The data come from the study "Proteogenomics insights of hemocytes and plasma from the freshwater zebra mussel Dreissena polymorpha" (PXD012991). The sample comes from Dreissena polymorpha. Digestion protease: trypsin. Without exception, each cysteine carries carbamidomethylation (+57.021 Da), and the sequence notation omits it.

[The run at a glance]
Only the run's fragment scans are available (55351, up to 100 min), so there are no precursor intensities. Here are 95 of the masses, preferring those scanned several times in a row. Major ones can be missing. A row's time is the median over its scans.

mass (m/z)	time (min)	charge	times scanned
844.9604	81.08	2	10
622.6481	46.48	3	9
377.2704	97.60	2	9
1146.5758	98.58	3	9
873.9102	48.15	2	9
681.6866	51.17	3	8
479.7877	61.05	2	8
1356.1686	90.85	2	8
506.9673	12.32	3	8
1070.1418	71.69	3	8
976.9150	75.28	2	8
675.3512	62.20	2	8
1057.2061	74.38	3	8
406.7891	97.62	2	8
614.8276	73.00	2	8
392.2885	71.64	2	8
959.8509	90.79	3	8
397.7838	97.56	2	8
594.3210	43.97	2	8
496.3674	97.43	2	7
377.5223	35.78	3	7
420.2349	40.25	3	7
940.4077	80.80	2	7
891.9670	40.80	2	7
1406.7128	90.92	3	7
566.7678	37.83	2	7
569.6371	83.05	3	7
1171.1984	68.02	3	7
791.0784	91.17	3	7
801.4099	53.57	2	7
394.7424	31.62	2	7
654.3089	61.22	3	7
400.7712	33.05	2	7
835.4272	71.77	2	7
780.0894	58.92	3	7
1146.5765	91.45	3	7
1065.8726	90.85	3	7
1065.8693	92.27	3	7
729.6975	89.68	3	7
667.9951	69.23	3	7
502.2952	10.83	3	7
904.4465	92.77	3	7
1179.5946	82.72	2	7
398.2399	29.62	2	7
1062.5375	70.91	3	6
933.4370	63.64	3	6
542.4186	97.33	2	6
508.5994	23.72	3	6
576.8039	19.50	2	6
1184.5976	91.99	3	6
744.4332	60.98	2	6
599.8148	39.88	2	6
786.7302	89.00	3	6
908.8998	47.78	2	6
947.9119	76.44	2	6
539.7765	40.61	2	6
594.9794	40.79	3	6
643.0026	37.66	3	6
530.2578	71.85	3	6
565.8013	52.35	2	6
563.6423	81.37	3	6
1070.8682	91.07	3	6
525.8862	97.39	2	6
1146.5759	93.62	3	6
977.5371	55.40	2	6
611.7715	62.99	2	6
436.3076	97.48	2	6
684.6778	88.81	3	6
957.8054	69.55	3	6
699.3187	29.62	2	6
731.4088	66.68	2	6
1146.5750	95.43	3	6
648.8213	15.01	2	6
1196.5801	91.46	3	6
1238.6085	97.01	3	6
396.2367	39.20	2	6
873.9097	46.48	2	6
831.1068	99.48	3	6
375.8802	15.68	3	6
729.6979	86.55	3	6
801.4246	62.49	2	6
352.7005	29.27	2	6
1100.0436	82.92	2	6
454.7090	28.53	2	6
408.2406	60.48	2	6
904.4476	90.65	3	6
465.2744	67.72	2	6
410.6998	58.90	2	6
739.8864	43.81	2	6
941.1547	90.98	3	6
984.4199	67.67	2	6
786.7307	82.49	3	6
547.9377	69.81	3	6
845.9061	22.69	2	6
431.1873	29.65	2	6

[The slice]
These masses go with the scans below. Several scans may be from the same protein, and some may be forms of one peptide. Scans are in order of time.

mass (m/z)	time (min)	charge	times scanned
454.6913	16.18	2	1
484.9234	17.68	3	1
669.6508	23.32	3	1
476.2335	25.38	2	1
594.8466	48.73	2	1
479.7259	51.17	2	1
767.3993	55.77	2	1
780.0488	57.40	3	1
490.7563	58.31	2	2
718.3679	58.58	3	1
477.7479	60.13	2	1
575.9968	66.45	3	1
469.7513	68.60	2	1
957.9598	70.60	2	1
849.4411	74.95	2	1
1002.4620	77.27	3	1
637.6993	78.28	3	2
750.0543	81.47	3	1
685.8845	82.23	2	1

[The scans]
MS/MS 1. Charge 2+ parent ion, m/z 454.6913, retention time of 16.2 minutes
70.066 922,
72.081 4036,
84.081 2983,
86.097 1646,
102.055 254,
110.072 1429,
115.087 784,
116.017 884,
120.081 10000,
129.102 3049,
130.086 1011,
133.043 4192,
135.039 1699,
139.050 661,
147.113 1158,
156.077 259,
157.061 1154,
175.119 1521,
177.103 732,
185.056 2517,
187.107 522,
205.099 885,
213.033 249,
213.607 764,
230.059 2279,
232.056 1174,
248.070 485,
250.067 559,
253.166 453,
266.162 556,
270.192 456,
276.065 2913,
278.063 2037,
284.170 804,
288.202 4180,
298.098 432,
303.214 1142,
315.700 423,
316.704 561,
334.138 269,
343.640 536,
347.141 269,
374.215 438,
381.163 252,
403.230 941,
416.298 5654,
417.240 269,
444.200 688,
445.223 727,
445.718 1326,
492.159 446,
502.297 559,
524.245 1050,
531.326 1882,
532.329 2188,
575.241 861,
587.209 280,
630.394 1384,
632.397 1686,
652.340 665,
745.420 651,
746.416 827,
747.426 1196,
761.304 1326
Best hit: FGEMCHK
Match confidence: 99%
Protein: Programmed cell death protein 4 (DPMN_027313, A0A9D4LV15)
Peak assignments:
m/z 147.113: y1+
m/z 284.170: y2+
m/z 444.200: y3+
m/z 575.241: y4+
m/z 761.304: y6+
m/z 205.099: b2+
m/z 334.138: b3+
m/z 129.102: y1-H2O+
m/z 130.086: y1-NH3+
m/z 266.162: y2-H2O+
m/z 343.640: y5-H2O++
m/z 177.103: a2+
m/z 84.081: immonium K-NH3
m/z 102.055: immonium E
m/z 110.072: immonium H
m/z 120.081: immonium F
m/z 133.043: immonium C(cam)
Another precursor seems to contribute: CDVDIRK [z=2] - b2+ 276.065, y2+ 303.214, y3+ 416.298, y4+ 531.326, y5+ 630.394, y6+ 745.420

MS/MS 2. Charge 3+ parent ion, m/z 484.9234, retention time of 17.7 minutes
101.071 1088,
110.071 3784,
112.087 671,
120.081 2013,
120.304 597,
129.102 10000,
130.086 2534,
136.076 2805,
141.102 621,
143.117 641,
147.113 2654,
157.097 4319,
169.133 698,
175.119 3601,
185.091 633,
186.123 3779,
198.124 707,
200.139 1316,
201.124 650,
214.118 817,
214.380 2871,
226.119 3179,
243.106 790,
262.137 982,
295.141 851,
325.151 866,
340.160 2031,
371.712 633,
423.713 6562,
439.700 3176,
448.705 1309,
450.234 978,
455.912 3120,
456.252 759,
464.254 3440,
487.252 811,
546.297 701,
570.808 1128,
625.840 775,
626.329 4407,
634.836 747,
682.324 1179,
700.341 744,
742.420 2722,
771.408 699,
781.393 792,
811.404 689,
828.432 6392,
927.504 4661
Best hit: SPQNVVGQRPQDK
Match confidence: 99%
Protein: non-specific serine/threonine protein kinase (DPMN_135531, A0A9D4JFW1)
Peak assignments:
m/z 147.113: y1+
m/z 262.137: y2+
m/z 487.252: y4+
m/z 771.408: y6+
m/z 828.432: y7+
m/z 927.504: y8+
m/z 464.254: y8++
m/z 570.808: y10++
m/z 634.836: y11++
m/z 455.912: y12+++
m/z 185.091: b2+
m/z 129.102: y1-H2O+
m/z 130.086: y1-NH3+
m/z 626.329: y5-NH3+
m/z 811.404: y7-NH3+
m/z 625.840: y11-H2O++
m/z 295.141: b3-H2O+
m/z 157.097: a2+
m/z 340.160: int. PQN
m/z 101.071: immonium Q
m/z 112.087: immonium R-NH3

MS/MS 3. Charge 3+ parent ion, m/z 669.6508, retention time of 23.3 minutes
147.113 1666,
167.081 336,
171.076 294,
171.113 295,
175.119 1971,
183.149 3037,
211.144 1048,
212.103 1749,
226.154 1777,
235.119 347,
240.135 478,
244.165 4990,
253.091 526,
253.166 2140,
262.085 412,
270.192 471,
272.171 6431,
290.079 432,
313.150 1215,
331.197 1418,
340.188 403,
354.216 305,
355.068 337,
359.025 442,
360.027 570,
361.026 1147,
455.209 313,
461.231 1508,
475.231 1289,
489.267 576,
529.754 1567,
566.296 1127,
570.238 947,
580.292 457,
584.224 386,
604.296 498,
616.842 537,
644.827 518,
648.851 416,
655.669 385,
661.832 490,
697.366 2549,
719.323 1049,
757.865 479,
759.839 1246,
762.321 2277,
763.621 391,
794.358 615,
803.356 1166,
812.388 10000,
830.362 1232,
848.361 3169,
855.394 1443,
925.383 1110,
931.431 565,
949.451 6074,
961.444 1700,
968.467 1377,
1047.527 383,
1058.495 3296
Best hit: IRPNTDDHPIEDDSASPK
Match confidence: 99%
Protein: Uncharacterized protein (DPMN_008498, A0A9D4N0I6)
Peak assignments:
m/z 147.113: y1+
m/z 244.165: y2+
m/z 331.197: y3+
m/z 489.267: y5+
m/z 604.296: y6+
m/z 719.323: y7+
m/z 848.361: y8+
m/z 961.444: y9+
m/z 1058.495: y10+
m/z 529.754: y10++
m/z 270.192: b2+
m/z 697.366: b6+
m/z 812.388: b7+
m/z 949.451: b8+
m/z 475.231: b8++
m/z 580.292: b10++
m/z 644.827: b11++
m/z 759.839: b13++
m/z 803.356: b14++
m/z 226.154: y2-H2O+
m/z 830.362: y8-H2O+
m/z 253.166: b2-NH3+
m/z 175.119: b3-H2O++
m/z 931.431: b8-H2O+
m/z 794.358: b14-H2O++
m/z 183.149: int. PI-CO
m/z 211.144: int. PI
m/z 212.103: int. PN
m/z 235.119: int. HP
m/z 253.091: int. DH
m/z 313.150: int. PNT
m/z 340.188: int. PIE
m/z 570.238: int. PIEDD

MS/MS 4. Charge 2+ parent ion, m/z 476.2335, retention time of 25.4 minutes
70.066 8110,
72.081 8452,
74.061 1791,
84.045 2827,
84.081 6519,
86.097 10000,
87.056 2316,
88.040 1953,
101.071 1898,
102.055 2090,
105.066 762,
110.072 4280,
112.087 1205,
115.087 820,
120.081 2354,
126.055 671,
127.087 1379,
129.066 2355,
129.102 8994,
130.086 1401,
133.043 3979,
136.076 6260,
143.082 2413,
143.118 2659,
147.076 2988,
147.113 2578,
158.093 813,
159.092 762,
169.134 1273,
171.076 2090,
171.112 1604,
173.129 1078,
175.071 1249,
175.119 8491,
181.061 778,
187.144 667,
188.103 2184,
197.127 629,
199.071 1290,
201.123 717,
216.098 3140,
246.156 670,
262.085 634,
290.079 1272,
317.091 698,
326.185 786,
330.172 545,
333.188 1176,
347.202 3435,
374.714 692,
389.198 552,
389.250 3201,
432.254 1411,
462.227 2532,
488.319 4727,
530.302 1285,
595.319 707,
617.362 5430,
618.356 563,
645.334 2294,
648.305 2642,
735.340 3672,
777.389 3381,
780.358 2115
Best hit: SSCEVTIR
Match confidence: 98%
Protein: 2'-phosphotransferase (DPMN_099354, A0A9D4LDW4)
Peak assignments:
m/z 175.119: y1+
m/z 389.250: y3+
m/z 488.319: y4+
m/z 617.362: y5+
m/z 777.389: y6+
m/z 389.198: y6++
m/z 175.071: b2+
m/z 158.093: y1-NH3+
m/z 317.091: b3-H2O+
m/z 147.076: a2+
m/z 72.081: immonium V
m/z 74.061: immonium T
m/z 84.045: immonium E-H2O
m/z 86.097: immonium L/I
m/z 102.055: immonium E
m/z 112.087: immonium R-NH3
m/z 133.043: immonium C(cam)

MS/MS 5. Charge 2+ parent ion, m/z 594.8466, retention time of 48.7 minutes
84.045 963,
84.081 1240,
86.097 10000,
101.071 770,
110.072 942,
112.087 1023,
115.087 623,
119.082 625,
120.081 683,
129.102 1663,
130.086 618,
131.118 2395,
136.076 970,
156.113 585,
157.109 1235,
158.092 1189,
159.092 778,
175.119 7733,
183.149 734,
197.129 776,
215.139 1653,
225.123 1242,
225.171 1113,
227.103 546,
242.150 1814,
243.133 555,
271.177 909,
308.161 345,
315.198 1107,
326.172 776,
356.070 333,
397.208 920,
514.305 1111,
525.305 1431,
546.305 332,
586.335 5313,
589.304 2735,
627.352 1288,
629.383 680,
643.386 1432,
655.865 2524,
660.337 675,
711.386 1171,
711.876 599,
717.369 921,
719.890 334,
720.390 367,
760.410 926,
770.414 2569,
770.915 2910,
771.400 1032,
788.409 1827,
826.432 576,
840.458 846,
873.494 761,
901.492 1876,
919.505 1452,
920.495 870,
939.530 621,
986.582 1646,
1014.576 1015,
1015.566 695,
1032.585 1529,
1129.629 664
Best hit: unidentified

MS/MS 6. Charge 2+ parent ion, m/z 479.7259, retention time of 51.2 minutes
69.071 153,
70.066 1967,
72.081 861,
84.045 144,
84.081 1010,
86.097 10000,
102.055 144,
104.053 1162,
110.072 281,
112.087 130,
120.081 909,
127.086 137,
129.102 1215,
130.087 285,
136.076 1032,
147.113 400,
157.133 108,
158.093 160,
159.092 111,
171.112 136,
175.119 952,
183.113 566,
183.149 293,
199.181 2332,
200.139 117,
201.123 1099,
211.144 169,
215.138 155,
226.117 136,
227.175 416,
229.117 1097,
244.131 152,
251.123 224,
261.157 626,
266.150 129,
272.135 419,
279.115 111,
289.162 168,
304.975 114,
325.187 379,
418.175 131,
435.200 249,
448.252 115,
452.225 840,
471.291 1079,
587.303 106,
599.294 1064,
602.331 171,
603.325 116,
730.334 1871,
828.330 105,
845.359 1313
Best hit: IDMFYNR
Match confidence: 99%
Protein: NTR domain-containing protein (DPMN_128611, A0A9D4JWL6)
Peak assignments:
m/z 175.119: y1+
m/z 289.162: y2+
m/z 452.225: y3+
m/z 599.294: y4+
m/z 730.334: y5+
m/z 845.359: y6+
m/z 229.117: b2+
m/z 158.093: y1-NH3+
m/z 272.135: y2-NH3+
m/z 435.200: y3-NH3+
m/z 828.330: y6-NH3+
m/z 201.123: a2+
m/z 251.123: int. MF-CO
m/z 279.115: int. MF
m/z 86.097: immonium L/I
m/z 104.053: immonium M
m/z 112.087: immonium R-NH3
m/z 120.081: immonium F
m/z 136.076: immonium Y

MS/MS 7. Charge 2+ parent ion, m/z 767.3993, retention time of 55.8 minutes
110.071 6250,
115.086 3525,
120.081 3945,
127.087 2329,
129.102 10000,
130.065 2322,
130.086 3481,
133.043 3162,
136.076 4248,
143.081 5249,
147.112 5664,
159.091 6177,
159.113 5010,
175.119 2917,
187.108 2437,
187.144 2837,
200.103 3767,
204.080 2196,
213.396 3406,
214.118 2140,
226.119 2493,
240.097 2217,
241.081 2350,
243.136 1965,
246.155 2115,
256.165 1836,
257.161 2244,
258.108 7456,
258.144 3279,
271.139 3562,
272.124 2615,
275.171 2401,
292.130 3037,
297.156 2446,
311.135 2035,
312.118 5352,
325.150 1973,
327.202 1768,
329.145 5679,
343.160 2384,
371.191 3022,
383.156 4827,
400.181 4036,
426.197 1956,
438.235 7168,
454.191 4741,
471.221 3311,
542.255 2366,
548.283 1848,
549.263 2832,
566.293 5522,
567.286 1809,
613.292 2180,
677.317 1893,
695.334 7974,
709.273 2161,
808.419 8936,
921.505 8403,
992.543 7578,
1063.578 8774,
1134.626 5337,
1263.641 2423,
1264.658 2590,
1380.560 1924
Best hit: AAQEAAAIIEQYQK
Match confidence: 99%
Protein: Band 7 domain-containing protein (DPMN_143066, A0A9D4JLC7)
Peak assignments:
m/z 147.112: y1+
m/z 275.171: y2+
m/z 438.235: y3+
m/z 566.293: y4+
m/z 695.334: y5+
m/z 808.419: y6+
m/z 921.505: y7+
m/z 992.543: y8+
m/z 1063.578: y9+
m/z 143.081: b2+
m/z 271.139: b3+
m/z 400.181: b4+
m/z 471.221: b5+
m/z 542.255: b6+
m/z 613.292: b7+
m/z 129.102: y1-H2O+
m/z 130.086: y1-NH3+
m/z 257.161: y2-H2O+
m/z 258.144: y2-NH3+
m/z 548.283: y4-H2O+
m/z 549.263: y4-NH3+
m/z 677.317: y5-H2O+
m/z 383.156: b4-NH3+
m/z 454.191: b5-NH3+
m/z 115.086: a2+
m/z 200.103: int. AQ
m/z 214.118: int. AAA
m/z 240.097: int. QE-H2O
m/z 256.165: int. AAI
m/z 258.108: int. QE
m/z 272.124: int. EAA
m/z 292.130: int. QY
m/z 311.135: int. AQE-H2O
m/z 327.202: int. AAAI
m/z 329.145: int. AQE
m/z 343.160: int. EAAA
m/z 371.191: int. IEQ
m/z 136.076: immonium Y

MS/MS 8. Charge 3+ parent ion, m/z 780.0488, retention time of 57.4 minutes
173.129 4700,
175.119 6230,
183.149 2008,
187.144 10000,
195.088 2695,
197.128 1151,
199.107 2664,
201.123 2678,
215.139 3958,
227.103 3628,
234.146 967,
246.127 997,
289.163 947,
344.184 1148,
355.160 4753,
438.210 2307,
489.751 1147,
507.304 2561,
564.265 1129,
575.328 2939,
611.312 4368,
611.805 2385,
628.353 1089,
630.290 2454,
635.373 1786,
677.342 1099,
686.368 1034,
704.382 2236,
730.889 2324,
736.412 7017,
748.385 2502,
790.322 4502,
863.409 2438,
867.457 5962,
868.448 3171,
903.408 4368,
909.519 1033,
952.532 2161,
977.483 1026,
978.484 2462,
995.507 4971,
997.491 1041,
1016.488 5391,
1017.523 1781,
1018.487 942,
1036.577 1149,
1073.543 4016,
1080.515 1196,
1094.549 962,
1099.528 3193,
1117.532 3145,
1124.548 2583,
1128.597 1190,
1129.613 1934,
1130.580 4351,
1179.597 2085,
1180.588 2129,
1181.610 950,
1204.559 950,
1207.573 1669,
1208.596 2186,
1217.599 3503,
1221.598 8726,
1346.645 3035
Best hit: SLYEHCIITPEQMTQGFKR
Match confidence: 99%
Protein: Programmed cell death protein 4 (DPMN_027313, A0A9D4LV15)
Peak assignments:
m/z 175.119: y1+
m/z 507.304: y4+
m/z 635.373: y5+
m/z 736.412: y6+
m/z 867.457: y7+
m/z 995.507: y8+
m/z 1124.548: y9+
m/z 1221.598: y10+
m/z 611.312: y10++
m/z 201.123: b2+
m/z 630.290: b5+
m/z 790.322: b6+
m/z 903.408: b7+
m/z 1016.488: b8+
m/z 1117.532: b9+
m/z 1018.487: b17++
m/z 977.483: y8-H2O+
m/z 978.484: y8-NH3+
m/z 489.751: y8-NH3++
m/z 1204.559: y10-NH3+
m/z 1099.528: b9-H2O+
m/z 173.129: a2+
m/z 187.144: int. IT-CO
m/z 197.128: int. IT-H2O
m/z 199.107: int. TP
m/z 215.139: int. IT
m/z 227.103: int. PE
m/z 355.160: int. PEQ

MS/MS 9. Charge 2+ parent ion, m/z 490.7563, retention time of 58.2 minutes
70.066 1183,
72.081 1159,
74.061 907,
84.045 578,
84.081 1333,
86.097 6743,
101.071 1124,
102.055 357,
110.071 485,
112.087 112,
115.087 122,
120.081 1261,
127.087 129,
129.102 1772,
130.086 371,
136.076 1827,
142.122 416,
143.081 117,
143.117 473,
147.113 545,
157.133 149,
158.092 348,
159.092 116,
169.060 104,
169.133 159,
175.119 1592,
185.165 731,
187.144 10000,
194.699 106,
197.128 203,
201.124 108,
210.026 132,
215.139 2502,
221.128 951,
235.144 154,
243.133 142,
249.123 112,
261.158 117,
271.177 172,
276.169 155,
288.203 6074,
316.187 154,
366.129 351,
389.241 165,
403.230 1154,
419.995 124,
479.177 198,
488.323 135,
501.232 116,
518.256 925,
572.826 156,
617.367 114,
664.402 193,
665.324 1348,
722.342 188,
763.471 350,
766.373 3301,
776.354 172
Best hit: TLTFDDLR
Match confidence: 99%
Protein: Band 7 domain-containing protein (DPMN_143066, A0A9D4JLC7)
Peak assignments:
m/z 175.119: y1+
m/z 288.203: y2+
m/z 403.230: y3+
m/z 518.256: y4+
m/z 665.324: y5+
m/z 766.373: y6+
m/z 215.139: b2+
m/z 316.187: b3+
m/z 158.092: y1-NH3+
m/z 271.177: y2-NH3+
m/z 501.232: y4-NH3+
m/z 197.128: b2-H2O+
m/z 74.061: a1+
m/z 187.144: a2+
m/z 221.128: int. TF-CO
m/z 249.123: int. TF
m/z 479.177: int. TFDD
m/z 86.097: immonium L/I
m/z 112.087: immonium R-NH3
m/z 120.081: immonium F

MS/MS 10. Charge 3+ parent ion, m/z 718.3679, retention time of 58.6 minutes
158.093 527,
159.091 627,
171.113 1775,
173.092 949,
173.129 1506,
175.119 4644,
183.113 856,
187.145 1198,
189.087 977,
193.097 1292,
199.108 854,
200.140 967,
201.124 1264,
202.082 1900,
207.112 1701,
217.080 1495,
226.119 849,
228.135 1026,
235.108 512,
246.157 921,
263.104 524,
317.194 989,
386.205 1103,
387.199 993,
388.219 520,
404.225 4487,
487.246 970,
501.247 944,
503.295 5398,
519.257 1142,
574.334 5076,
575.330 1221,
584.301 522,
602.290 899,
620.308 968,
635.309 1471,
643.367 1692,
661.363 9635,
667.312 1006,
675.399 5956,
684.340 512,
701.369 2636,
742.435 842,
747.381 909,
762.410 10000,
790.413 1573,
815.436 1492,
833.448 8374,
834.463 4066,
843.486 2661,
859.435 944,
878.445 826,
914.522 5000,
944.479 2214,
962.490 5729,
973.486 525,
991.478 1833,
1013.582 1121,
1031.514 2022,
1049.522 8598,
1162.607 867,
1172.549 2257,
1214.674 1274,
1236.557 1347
Best hit: FDKQTVASNLSEATSAVSAAR
Match confidence: 99%
Protein: F-ATPase delta subunit (DPMN_057212, A0A9D4CUV5)
Peak assignments:
m/z 175.119: y1+
m/z 246.157: y2+
m/z 317.194: y3+
m/z 404.225: y4+
m/z 503.295: y5+
m/z 574.334: y6+
m/z 661.363: y7+
m/z 762.410: y8+
m/z 833.448: y9+
m/z 962.490: y10+
m/z 1049.522: y11+
m/z 1162.607: y12+
m/z 263.104: b2+
m/z 519.257: b4+
m/z 620.308: b5+
m/z 790.413: b7+
m/z 991.478: b9+
m/z 158.093: y1-NH3+
m/z 387.199: y4-NH3+
m/z 815.436: y9-H2O+
m/z 944.479: y10-H2O+
m/z 1031.514: y11-H2O+
m/z 501.247: b4-H2O+
m/z 602.290: b5-H2O+
m/z 701.369: b6-H2O+
m/z 859.435: b8-H2O+
m/z 487.246: b9-H2O++
m/z 235.108: a2+
m/z 171.113: int. VA
m/z 173.092: int. AT
m/z 173.129: int. TV-CO
m/z 183.113: int. TV-H2O
m/z 189.087: int. TS
m/z 200.140: int. NL-CO
m/z 201.124: int. TV
m/z 202.082: int. SN
m/z 228.135: int. NL
m/z 386.205: int. ASNL

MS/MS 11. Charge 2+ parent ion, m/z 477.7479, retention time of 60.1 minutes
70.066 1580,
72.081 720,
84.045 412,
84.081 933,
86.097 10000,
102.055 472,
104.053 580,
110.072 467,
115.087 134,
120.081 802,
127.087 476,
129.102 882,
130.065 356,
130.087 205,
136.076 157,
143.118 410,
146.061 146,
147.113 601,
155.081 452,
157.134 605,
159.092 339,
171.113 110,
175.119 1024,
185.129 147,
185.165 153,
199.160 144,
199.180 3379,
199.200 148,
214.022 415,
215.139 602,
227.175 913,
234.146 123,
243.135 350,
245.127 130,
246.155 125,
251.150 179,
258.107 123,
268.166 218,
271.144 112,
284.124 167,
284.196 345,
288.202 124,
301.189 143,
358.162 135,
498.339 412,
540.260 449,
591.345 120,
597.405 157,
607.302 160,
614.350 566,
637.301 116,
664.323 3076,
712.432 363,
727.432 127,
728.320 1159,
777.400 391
Best hit: LLGMFM[Oxidation]AR
Match confidence: 90%
Protein: Programmed cell death protein 4 (DPMN_027313, A0A9D4LV15)
Peak assignments:
m/z 175.119: y1+
m/z 246.155: y2+
m/z 540.260: y4+
m/z 728.320: y6+
m/z 227.175: b2+
m/z 284.196: b3+
m/z 607.302: y5-CH4SO+
m/z 664.323: y6-CH4SO+
m/z 199.180: a2+
m/z 143.118: int. LG-CO
m/z 171.113: int. LG
m/z 86.097: immonium L/I
m/z 104.053: immonium M
m/z 120.081: immonium F
Another precursor seems to contribute: LEDVPLLR [z=2] - b2+ 243.135, y2+ 288.202, b3+ 358.162, y4+ 498.339, y5+ 597.405, y6+ 712.432

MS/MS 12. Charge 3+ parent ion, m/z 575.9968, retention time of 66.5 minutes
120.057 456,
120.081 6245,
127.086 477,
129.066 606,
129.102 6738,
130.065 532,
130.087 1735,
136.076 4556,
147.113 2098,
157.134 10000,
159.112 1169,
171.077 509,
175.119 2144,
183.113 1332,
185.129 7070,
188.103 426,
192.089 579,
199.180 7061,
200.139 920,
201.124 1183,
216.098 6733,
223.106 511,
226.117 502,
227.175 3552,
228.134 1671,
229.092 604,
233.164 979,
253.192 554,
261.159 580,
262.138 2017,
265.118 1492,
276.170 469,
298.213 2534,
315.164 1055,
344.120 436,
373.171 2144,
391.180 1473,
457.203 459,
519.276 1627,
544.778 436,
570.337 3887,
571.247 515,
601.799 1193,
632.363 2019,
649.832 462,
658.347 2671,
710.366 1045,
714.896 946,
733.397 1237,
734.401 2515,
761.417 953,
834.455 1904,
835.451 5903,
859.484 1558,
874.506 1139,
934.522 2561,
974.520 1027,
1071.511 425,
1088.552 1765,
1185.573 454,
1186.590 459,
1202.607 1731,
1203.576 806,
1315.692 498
Best hit: ALLLLNNN[Deamidated]NILKEDK
Match confidence: 90%
Also possible: ALLLLNN[Deamidated]NNILKEDK - 5%
Localization is not certain.
Protein: NTR domain-containing protein (DPMN_128611, A0A9D4JWL6)
Peak assignments, taking the likeliest candidate:
m/z 147.113: y1+
m/z 262.138: y2+
m/z 391.180: y3+
m/z 519.276: y4+
m/z 632.363: y5+
m/z 859.484: y7+
m/z 974.520: y8+
m/z 1088.552: y9+
m/z 544.778: y9++
m/z 1202.607: y10+
m/z 601.799: y10++
m/z 1315.692: y11+
m/z 658.347: y11++
m/z 714.896: y12++
m/z 185.129: b2+
m/z 298.213: b3+
m/z 129.102: y1-H2O+
m/z 130.087: y1-NH3+
m/z 373.171: y3-H2O+
m/z 1071.511: y9-NH3+
m/z 1185.573: y10-NH3+
m/z 649.832: y11-NH3++
m/z 157.134: a2+
m/z 344.120: int. NNN[Deamidated]
m/z 457.203: int. LNNN[Deamidated]

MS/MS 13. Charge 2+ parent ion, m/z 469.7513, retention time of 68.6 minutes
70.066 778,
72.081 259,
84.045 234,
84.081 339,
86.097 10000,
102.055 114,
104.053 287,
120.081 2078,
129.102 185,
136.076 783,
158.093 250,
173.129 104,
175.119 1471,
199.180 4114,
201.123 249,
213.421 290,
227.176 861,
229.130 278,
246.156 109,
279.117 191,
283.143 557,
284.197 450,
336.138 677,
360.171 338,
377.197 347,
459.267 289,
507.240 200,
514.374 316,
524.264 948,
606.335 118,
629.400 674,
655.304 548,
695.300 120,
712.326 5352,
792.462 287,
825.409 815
Compared with scan 11, the neutral mass is about 15.99 Da lighter. Shared peaks include scan 11's b2+, b3+, y1+ and y2+. Moved by the same mass: that scan's y4+ to 524.264, y6+ to 712.326.
Best hit: LLGMFMAR
Match confidence: 99%
Protein: Programmed cell death protein 4 (DPMN_027313, A0A9D4LV15)
Peak assignments:
m/z 175.119: y1+
m/z 246.156: y2+
m/z 377.197: y3+
m/z 524.264: y4+
m/z 655.304: y5+
m/z 712.326: y6+
m/z 825.409: y7+
m/z 227.176: b2+
m/z 284.197: b3+
m/z 158.093: y1-NH3+
m/z 229.130: y2-NH3+
m/z 360.171: y3-NH3+
m/z 507.240: y4-NH3+
m/z 695.300: y6-NH3+
m/z 199.180: a2+
m/z 279.117: int. MF
m/z 336.138: int. GMF
m/z 86.097: immonium L/I
m/z 104.053: immonium M
m/z 120.081: immonium F

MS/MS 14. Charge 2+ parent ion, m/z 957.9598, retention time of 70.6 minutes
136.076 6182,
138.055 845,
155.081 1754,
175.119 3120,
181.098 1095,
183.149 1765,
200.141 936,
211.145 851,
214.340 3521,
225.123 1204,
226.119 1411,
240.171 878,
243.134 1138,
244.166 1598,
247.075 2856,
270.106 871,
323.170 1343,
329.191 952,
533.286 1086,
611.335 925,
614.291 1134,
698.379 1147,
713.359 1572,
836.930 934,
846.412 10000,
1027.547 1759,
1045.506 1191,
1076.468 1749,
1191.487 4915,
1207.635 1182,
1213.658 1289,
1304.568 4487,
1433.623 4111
Best hit: ITGPIELDDDPSEGFGPR
Match confidence: 90%
Protein: Uncharacterized protein (DPMN_186487, A0A9D4DPQ0)
Peak assignments:
m/z 175.119: y1+
m/z 329.191: y3+
m/z 533.286: y5+
m/z 846.412: y8+
m/z 1076.468: y10+
m/z 1191.487: y11+
m/z 1304.568: y12+
m/z 1433.623: y13+
m/z 611.335: b6+
m/z 244.166: a3+
m/z 155.081: int. GP
m/z 183.149: int. PI-CO
m/z 211.145: int. PI
m/z 225.123: int. IE-H2O
m/z 243.134: int. IE

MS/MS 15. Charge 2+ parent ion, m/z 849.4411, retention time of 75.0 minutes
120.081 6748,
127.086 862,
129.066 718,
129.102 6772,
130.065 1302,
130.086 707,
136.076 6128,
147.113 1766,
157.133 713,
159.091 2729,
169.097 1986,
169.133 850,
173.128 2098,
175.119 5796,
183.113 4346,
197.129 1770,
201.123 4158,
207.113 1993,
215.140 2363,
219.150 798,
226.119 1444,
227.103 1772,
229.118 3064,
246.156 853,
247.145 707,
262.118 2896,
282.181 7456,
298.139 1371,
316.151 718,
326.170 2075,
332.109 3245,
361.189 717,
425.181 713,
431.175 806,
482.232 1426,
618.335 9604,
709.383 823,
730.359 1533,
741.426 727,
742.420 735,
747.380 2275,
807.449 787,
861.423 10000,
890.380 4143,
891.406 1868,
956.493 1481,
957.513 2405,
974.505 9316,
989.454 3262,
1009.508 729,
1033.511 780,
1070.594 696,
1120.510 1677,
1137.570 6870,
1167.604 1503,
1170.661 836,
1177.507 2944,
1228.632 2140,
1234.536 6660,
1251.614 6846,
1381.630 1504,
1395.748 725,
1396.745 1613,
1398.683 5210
Best hit: VTVFNYINEPQFAR
Match confidence: 90%
Protein: NTR domain-containing protein (DPMN_128611, A0A9D4JWL6)
Peak assignments:
m/z 175.119: y1+
m/z 246.156: y2+
m/z 618.335: y5+
m/z 747.380: y6+
m/z 861.423: y7+
m/z 974.505: y8+
m/z 1137.570: y9+
m/z 1251.614: y10+
m/z 1398.683: y11+
m/z 201.123: b2+
m/z 730.359: y6-NH3+
m/z 956.493: y8-H2O+
m/z 183.113: b2-H2O+
m/z 282.181: b3-H2O+
m/z 173.128: a2+
m/z 219.150: int. VF-CO
m/z 226.119: int. PQ
m/z 227.103: int. EP
m/z 247.145: int. VF
m/z 262.118: int. FN
m/z 361.189: int. VFN
m/z 425.181: int. FNY
m/z 120.081: immonium F
m/z 136.076: immonium Y

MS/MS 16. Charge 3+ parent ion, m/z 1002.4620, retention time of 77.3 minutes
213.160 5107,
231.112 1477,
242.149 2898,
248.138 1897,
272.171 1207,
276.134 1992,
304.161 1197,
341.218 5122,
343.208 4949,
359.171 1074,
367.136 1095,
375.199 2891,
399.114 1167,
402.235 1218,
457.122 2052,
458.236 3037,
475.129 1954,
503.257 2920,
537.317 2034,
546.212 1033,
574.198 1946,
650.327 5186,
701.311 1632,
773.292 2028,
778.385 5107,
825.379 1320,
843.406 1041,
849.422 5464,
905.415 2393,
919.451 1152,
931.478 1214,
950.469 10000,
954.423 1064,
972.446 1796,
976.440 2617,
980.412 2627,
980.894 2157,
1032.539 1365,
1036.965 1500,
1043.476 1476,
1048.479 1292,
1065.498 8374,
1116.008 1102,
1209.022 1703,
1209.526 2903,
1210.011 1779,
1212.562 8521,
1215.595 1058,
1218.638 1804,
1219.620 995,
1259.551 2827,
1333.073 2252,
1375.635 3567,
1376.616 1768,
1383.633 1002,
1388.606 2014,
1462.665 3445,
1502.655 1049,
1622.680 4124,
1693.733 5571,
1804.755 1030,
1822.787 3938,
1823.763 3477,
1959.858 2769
Best hit: VLQFTGESALHEACSYFDTAQFQAER
Match confidence: 99%
Protein: Band 7 domain-containing protein (DPMN_143066, A0A9D4JLC7)
Peak assignments:
m/z 304.161: y2+
m/z 375.199: y3+
m/z 503.257: y4+
m/z 650.327: y5+
m/z 778.385: y6+
m/z 849.422: y7+
m/z 950.469: y8+
m/z 1065.498: y9+
m/z 1212.562: y10+
m/z 1375.635: y11+
m/z 1462.665: y12+
m/z 1622.680: y13+
m/z 1693.733: y14+
m/z 1822.787: y15+
m/z 980.412: y16++
m/z 1036.965: y17++
m/z 1116.008: y19++
m/z 1209.022: y21++
m/z 1259.551: y22++
m/z 1333.073: y23++
m/z 213.160: b2+
m/z 341.218: b3+
m/z 1048.479: y9-NH3+
m/z 1804.755: y15-H2O+
m/z 1388.606: y24-NH3++
m/z 242.149: int. LQ
m/z 248.138: int. QF-CO
m/z 276.134: int. QF
m/z 1209.526: y21++ M+1

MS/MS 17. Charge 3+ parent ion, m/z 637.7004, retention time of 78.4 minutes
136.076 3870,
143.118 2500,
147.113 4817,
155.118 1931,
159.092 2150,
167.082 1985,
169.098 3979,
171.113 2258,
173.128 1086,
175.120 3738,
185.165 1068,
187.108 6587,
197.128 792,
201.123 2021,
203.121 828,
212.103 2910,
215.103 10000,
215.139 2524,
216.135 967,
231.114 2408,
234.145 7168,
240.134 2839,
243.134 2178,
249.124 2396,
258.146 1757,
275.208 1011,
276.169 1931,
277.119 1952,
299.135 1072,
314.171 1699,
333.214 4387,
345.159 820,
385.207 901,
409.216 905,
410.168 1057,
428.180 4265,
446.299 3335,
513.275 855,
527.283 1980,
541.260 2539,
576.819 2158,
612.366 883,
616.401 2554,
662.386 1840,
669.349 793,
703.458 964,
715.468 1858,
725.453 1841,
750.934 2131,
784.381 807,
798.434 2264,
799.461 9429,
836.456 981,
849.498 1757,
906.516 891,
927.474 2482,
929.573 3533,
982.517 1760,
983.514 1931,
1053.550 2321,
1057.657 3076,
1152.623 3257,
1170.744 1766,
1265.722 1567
Best hit: VDVPNSEIKDVVAVIVSK
Match confidence: 75%
Also possible: anything else - 25%
Peak assignments:
m/z 147.113: y1+
m/z 234.145: y2+
m/z 333.214: y3+
m/z 446.299: y4+
m/z 616.401: y6+
m/z 715.468: y7+
m/z 929.573: y9+
m/z 1057.657: y10+
m/z 1170.744: y11+
m/z 750.934: y14++
m/z 799.461: y15++
m/z 906.516: y17++
m/z 215.103: b2+
m/z 314.171: b3+
m/z 982.517: b9+
m/z 216.135: y2-H2O+
m/z 215.139: y4-NH3++
m/z 187.108: a2+
m/z 143.118: int. VA-CO
m/z 171.113: int. VA
m/z 197.128: int. VP
m/z 212.103: int. PN
m/z 243.134: int. EI
m/z 299.135: int. PNS
m/z 385.207: int. DVVA
m/z 428.180: int. PNSE
m/z 541.260: int. PNSEI
m/z 983.514: b9+ M+1

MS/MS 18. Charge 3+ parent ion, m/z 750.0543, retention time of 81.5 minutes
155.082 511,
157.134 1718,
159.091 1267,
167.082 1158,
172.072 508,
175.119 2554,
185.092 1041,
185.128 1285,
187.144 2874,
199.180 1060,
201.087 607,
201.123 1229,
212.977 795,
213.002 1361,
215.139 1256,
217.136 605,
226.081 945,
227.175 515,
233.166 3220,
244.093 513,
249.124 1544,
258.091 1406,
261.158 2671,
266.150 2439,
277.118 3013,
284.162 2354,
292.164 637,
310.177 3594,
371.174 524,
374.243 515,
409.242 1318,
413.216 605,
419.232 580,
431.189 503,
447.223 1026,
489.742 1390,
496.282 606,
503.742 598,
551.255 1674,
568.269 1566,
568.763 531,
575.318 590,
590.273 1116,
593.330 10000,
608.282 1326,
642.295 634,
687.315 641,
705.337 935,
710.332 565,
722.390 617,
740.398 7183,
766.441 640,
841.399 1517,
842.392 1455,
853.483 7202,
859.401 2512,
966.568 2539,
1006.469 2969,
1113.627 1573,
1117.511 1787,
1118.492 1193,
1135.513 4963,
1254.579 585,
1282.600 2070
Best hit: EGLHNGPPGFEFIIFPSVYK
Match confidence: 99%
Protein: Band 7 domain-containing protein (DPMN_143066, A0A9D4JLC7)
Peak assignments:
m/z 310.177: y2+
m/z 409.242: y3+
m/z 496.282: y4+
m/z 593.330: y5+
m/z 740.398: y6+
m/z 853.483: y7+
m/z 966.568: y8+
m/z 1113.627: y9+
m/z 551.255: b5+
m/z 608.282: b6+
m/z 705.337: b7+
m/z 859.401: b9+
m/z 1006.469: b10+
m/z 503.742: b10++
m/z 1135.513: b11+
m/z 568.269: b11++
m/z 1282.600: b12+
m/z 292.164: y2-H2O+
m/z 575.318: y5-H2O+
m/z 722.390: y6-H2O+
m/z 590.273: b6-H2O+
m/z 687.315: b7-H2O+
m/z 841.399: b9-H2O+
m/z 842.392: b9-NH3+
m/z 1117.511: b11-H2O+
m/z 1118.492: b11-NH3+
m/z 155.082: int. GP
m/z 167.082: int. PS-H2O
m/z 172.072: int. NG
m/z 185.092: int. PS
m/z 199.180: int. II-CO
m/z 227.175: int. II
m/z 233.166: int. FI-CO
m/z 249.124: int. FE-CO
m/z 261.158: int. FI
m/z 266.150: int. PSV-H2O
m/z 277.118: int. FE
m/z 284.162: int. PSV
m/z 374.243: int. FII
m/z 447.223: int. PSVY

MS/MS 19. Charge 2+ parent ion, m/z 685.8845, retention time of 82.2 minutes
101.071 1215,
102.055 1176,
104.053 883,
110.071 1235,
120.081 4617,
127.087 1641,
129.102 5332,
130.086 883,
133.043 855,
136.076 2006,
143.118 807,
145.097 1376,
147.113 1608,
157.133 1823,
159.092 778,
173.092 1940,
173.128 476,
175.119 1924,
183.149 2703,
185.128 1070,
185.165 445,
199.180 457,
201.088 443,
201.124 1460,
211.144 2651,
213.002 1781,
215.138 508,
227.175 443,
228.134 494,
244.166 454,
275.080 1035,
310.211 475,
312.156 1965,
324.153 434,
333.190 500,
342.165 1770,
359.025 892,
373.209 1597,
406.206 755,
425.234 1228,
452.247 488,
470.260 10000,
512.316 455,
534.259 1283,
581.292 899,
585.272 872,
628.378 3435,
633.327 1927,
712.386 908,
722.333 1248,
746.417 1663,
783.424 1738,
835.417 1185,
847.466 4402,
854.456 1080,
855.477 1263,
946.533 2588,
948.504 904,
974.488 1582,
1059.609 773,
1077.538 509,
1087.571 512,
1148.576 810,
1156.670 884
Best hit: [Acetyl]-TAPLVTLVQGSSR
Match confidence: 99%
Protein: C-factor (DPMN_065885, A0A9D3YT00)
Peak assignments:
m/z 175.119: y1+
m/z 406.206: y4+
m/z 534.259: y5+
m/z 633.327: y6+
m/z 746.417: y7+
m/z 847.466: y8+
m/z 946.533: y9+
m/z 1059.609: y10+
m/z 1156.670: y11+
m/z 312.156: b3+
m/z 425.234: b4+
m/z 310.211: int. PLV
m/z 101.071: immonium Q

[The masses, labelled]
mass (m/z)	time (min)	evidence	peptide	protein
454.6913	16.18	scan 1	FGEMCHK	Programmed cell death protein 4 (A0A9D4LV15)
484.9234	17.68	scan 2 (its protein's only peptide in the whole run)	SPQNVVGQRPQDK	non-specific serine/threonine protein kinase (A0A9D4JFW1) (rests on one peptide)
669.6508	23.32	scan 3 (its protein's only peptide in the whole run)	IRPNTDDHPIEDDSASPK	Uncharacterized protein (A0A9D4N0I6) (rests on one peptide)
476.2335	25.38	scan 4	SSCEVTIR	2'-phosphotransferase (A0A9D4LDW4)
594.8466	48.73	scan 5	unknown	-
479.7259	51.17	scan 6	IDMFYNR	NTR domain-containing protein (A0A9D4JWL6)
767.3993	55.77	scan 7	AAQEAAAIIEQYQK	Band 7 domain-containing protein (A0A9D4JLC7)
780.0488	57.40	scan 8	SLYEHCIITPEQMTQGFKR	Programmed cell death protein 4 (A0A9D4LV15)
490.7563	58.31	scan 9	TLTFDDLR	Band 7 domain-containing protein (A0A9D4JLC7)
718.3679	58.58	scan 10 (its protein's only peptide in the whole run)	FDKQTVASNLSEATSAVSAAR	F-ATPase delta subunit (A0A9D4CUV5) (rests on one peptide)
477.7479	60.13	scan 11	LLGMFM[Oxidation]AR	Programmed cell death protein 4 (A0A9D4LV15)
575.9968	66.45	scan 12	ALLLLNNN[Deamidated]NILKEDK (site uncertain)	NTR domain-containing protein (A0A9D4JWL6)
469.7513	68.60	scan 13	LLGMFMAR	Programmed cell death protein 4 (A0A9D4LV15)
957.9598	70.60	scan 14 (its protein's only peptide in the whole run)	ITGPIELDDDPSEGFGPR	Uncharacterized protein (A0A9D4DPQ0) (rests on one peptide)
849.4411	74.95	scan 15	VTVFNYINEPQFAR	NTR domain-containing protein (A0A9D4JWL6)
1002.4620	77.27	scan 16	VLQFTGESALHEACSYFDTAQFQAER	Band 7 domain-containing protein (A0A9D4JLC7)
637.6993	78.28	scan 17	VDVPNSEIKDVVAVIVSK (uncertain)	-
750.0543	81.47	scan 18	EGLHNGPPGFEFIIFPSVYK	Band 7 domain-containing protein (A0A9D4JLC7)
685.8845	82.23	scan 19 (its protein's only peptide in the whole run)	[Acetyl]-TAPLVTLVQGSSR	C-factor (A0A9D3YT00) (rests on one peptide)

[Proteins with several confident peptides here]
- Scans 1, 8, 11 and 13: 3 peptides of Programmed cell death protein 4 (DPMN_027313, A0A9D4LV15). These scans cover residues 147-154, 276-294 and 316-322 of its 356 residues.
- Scans 6, 12 and 15: 3 peptides of NTR domain-containing protein (DPMN_128611, A0A9D4JWL6). These scans cover residues 59-73, 330-343 and 844-850 of its 1228 residues.
- Scans 7, 9, 16 and 18: 4 peptides of Band 7 domain-containing protein (DPMN_143066, A0A9D4JLC7). These scans cover residues 36-63, 103-128 and 221-234 of its 285 residues.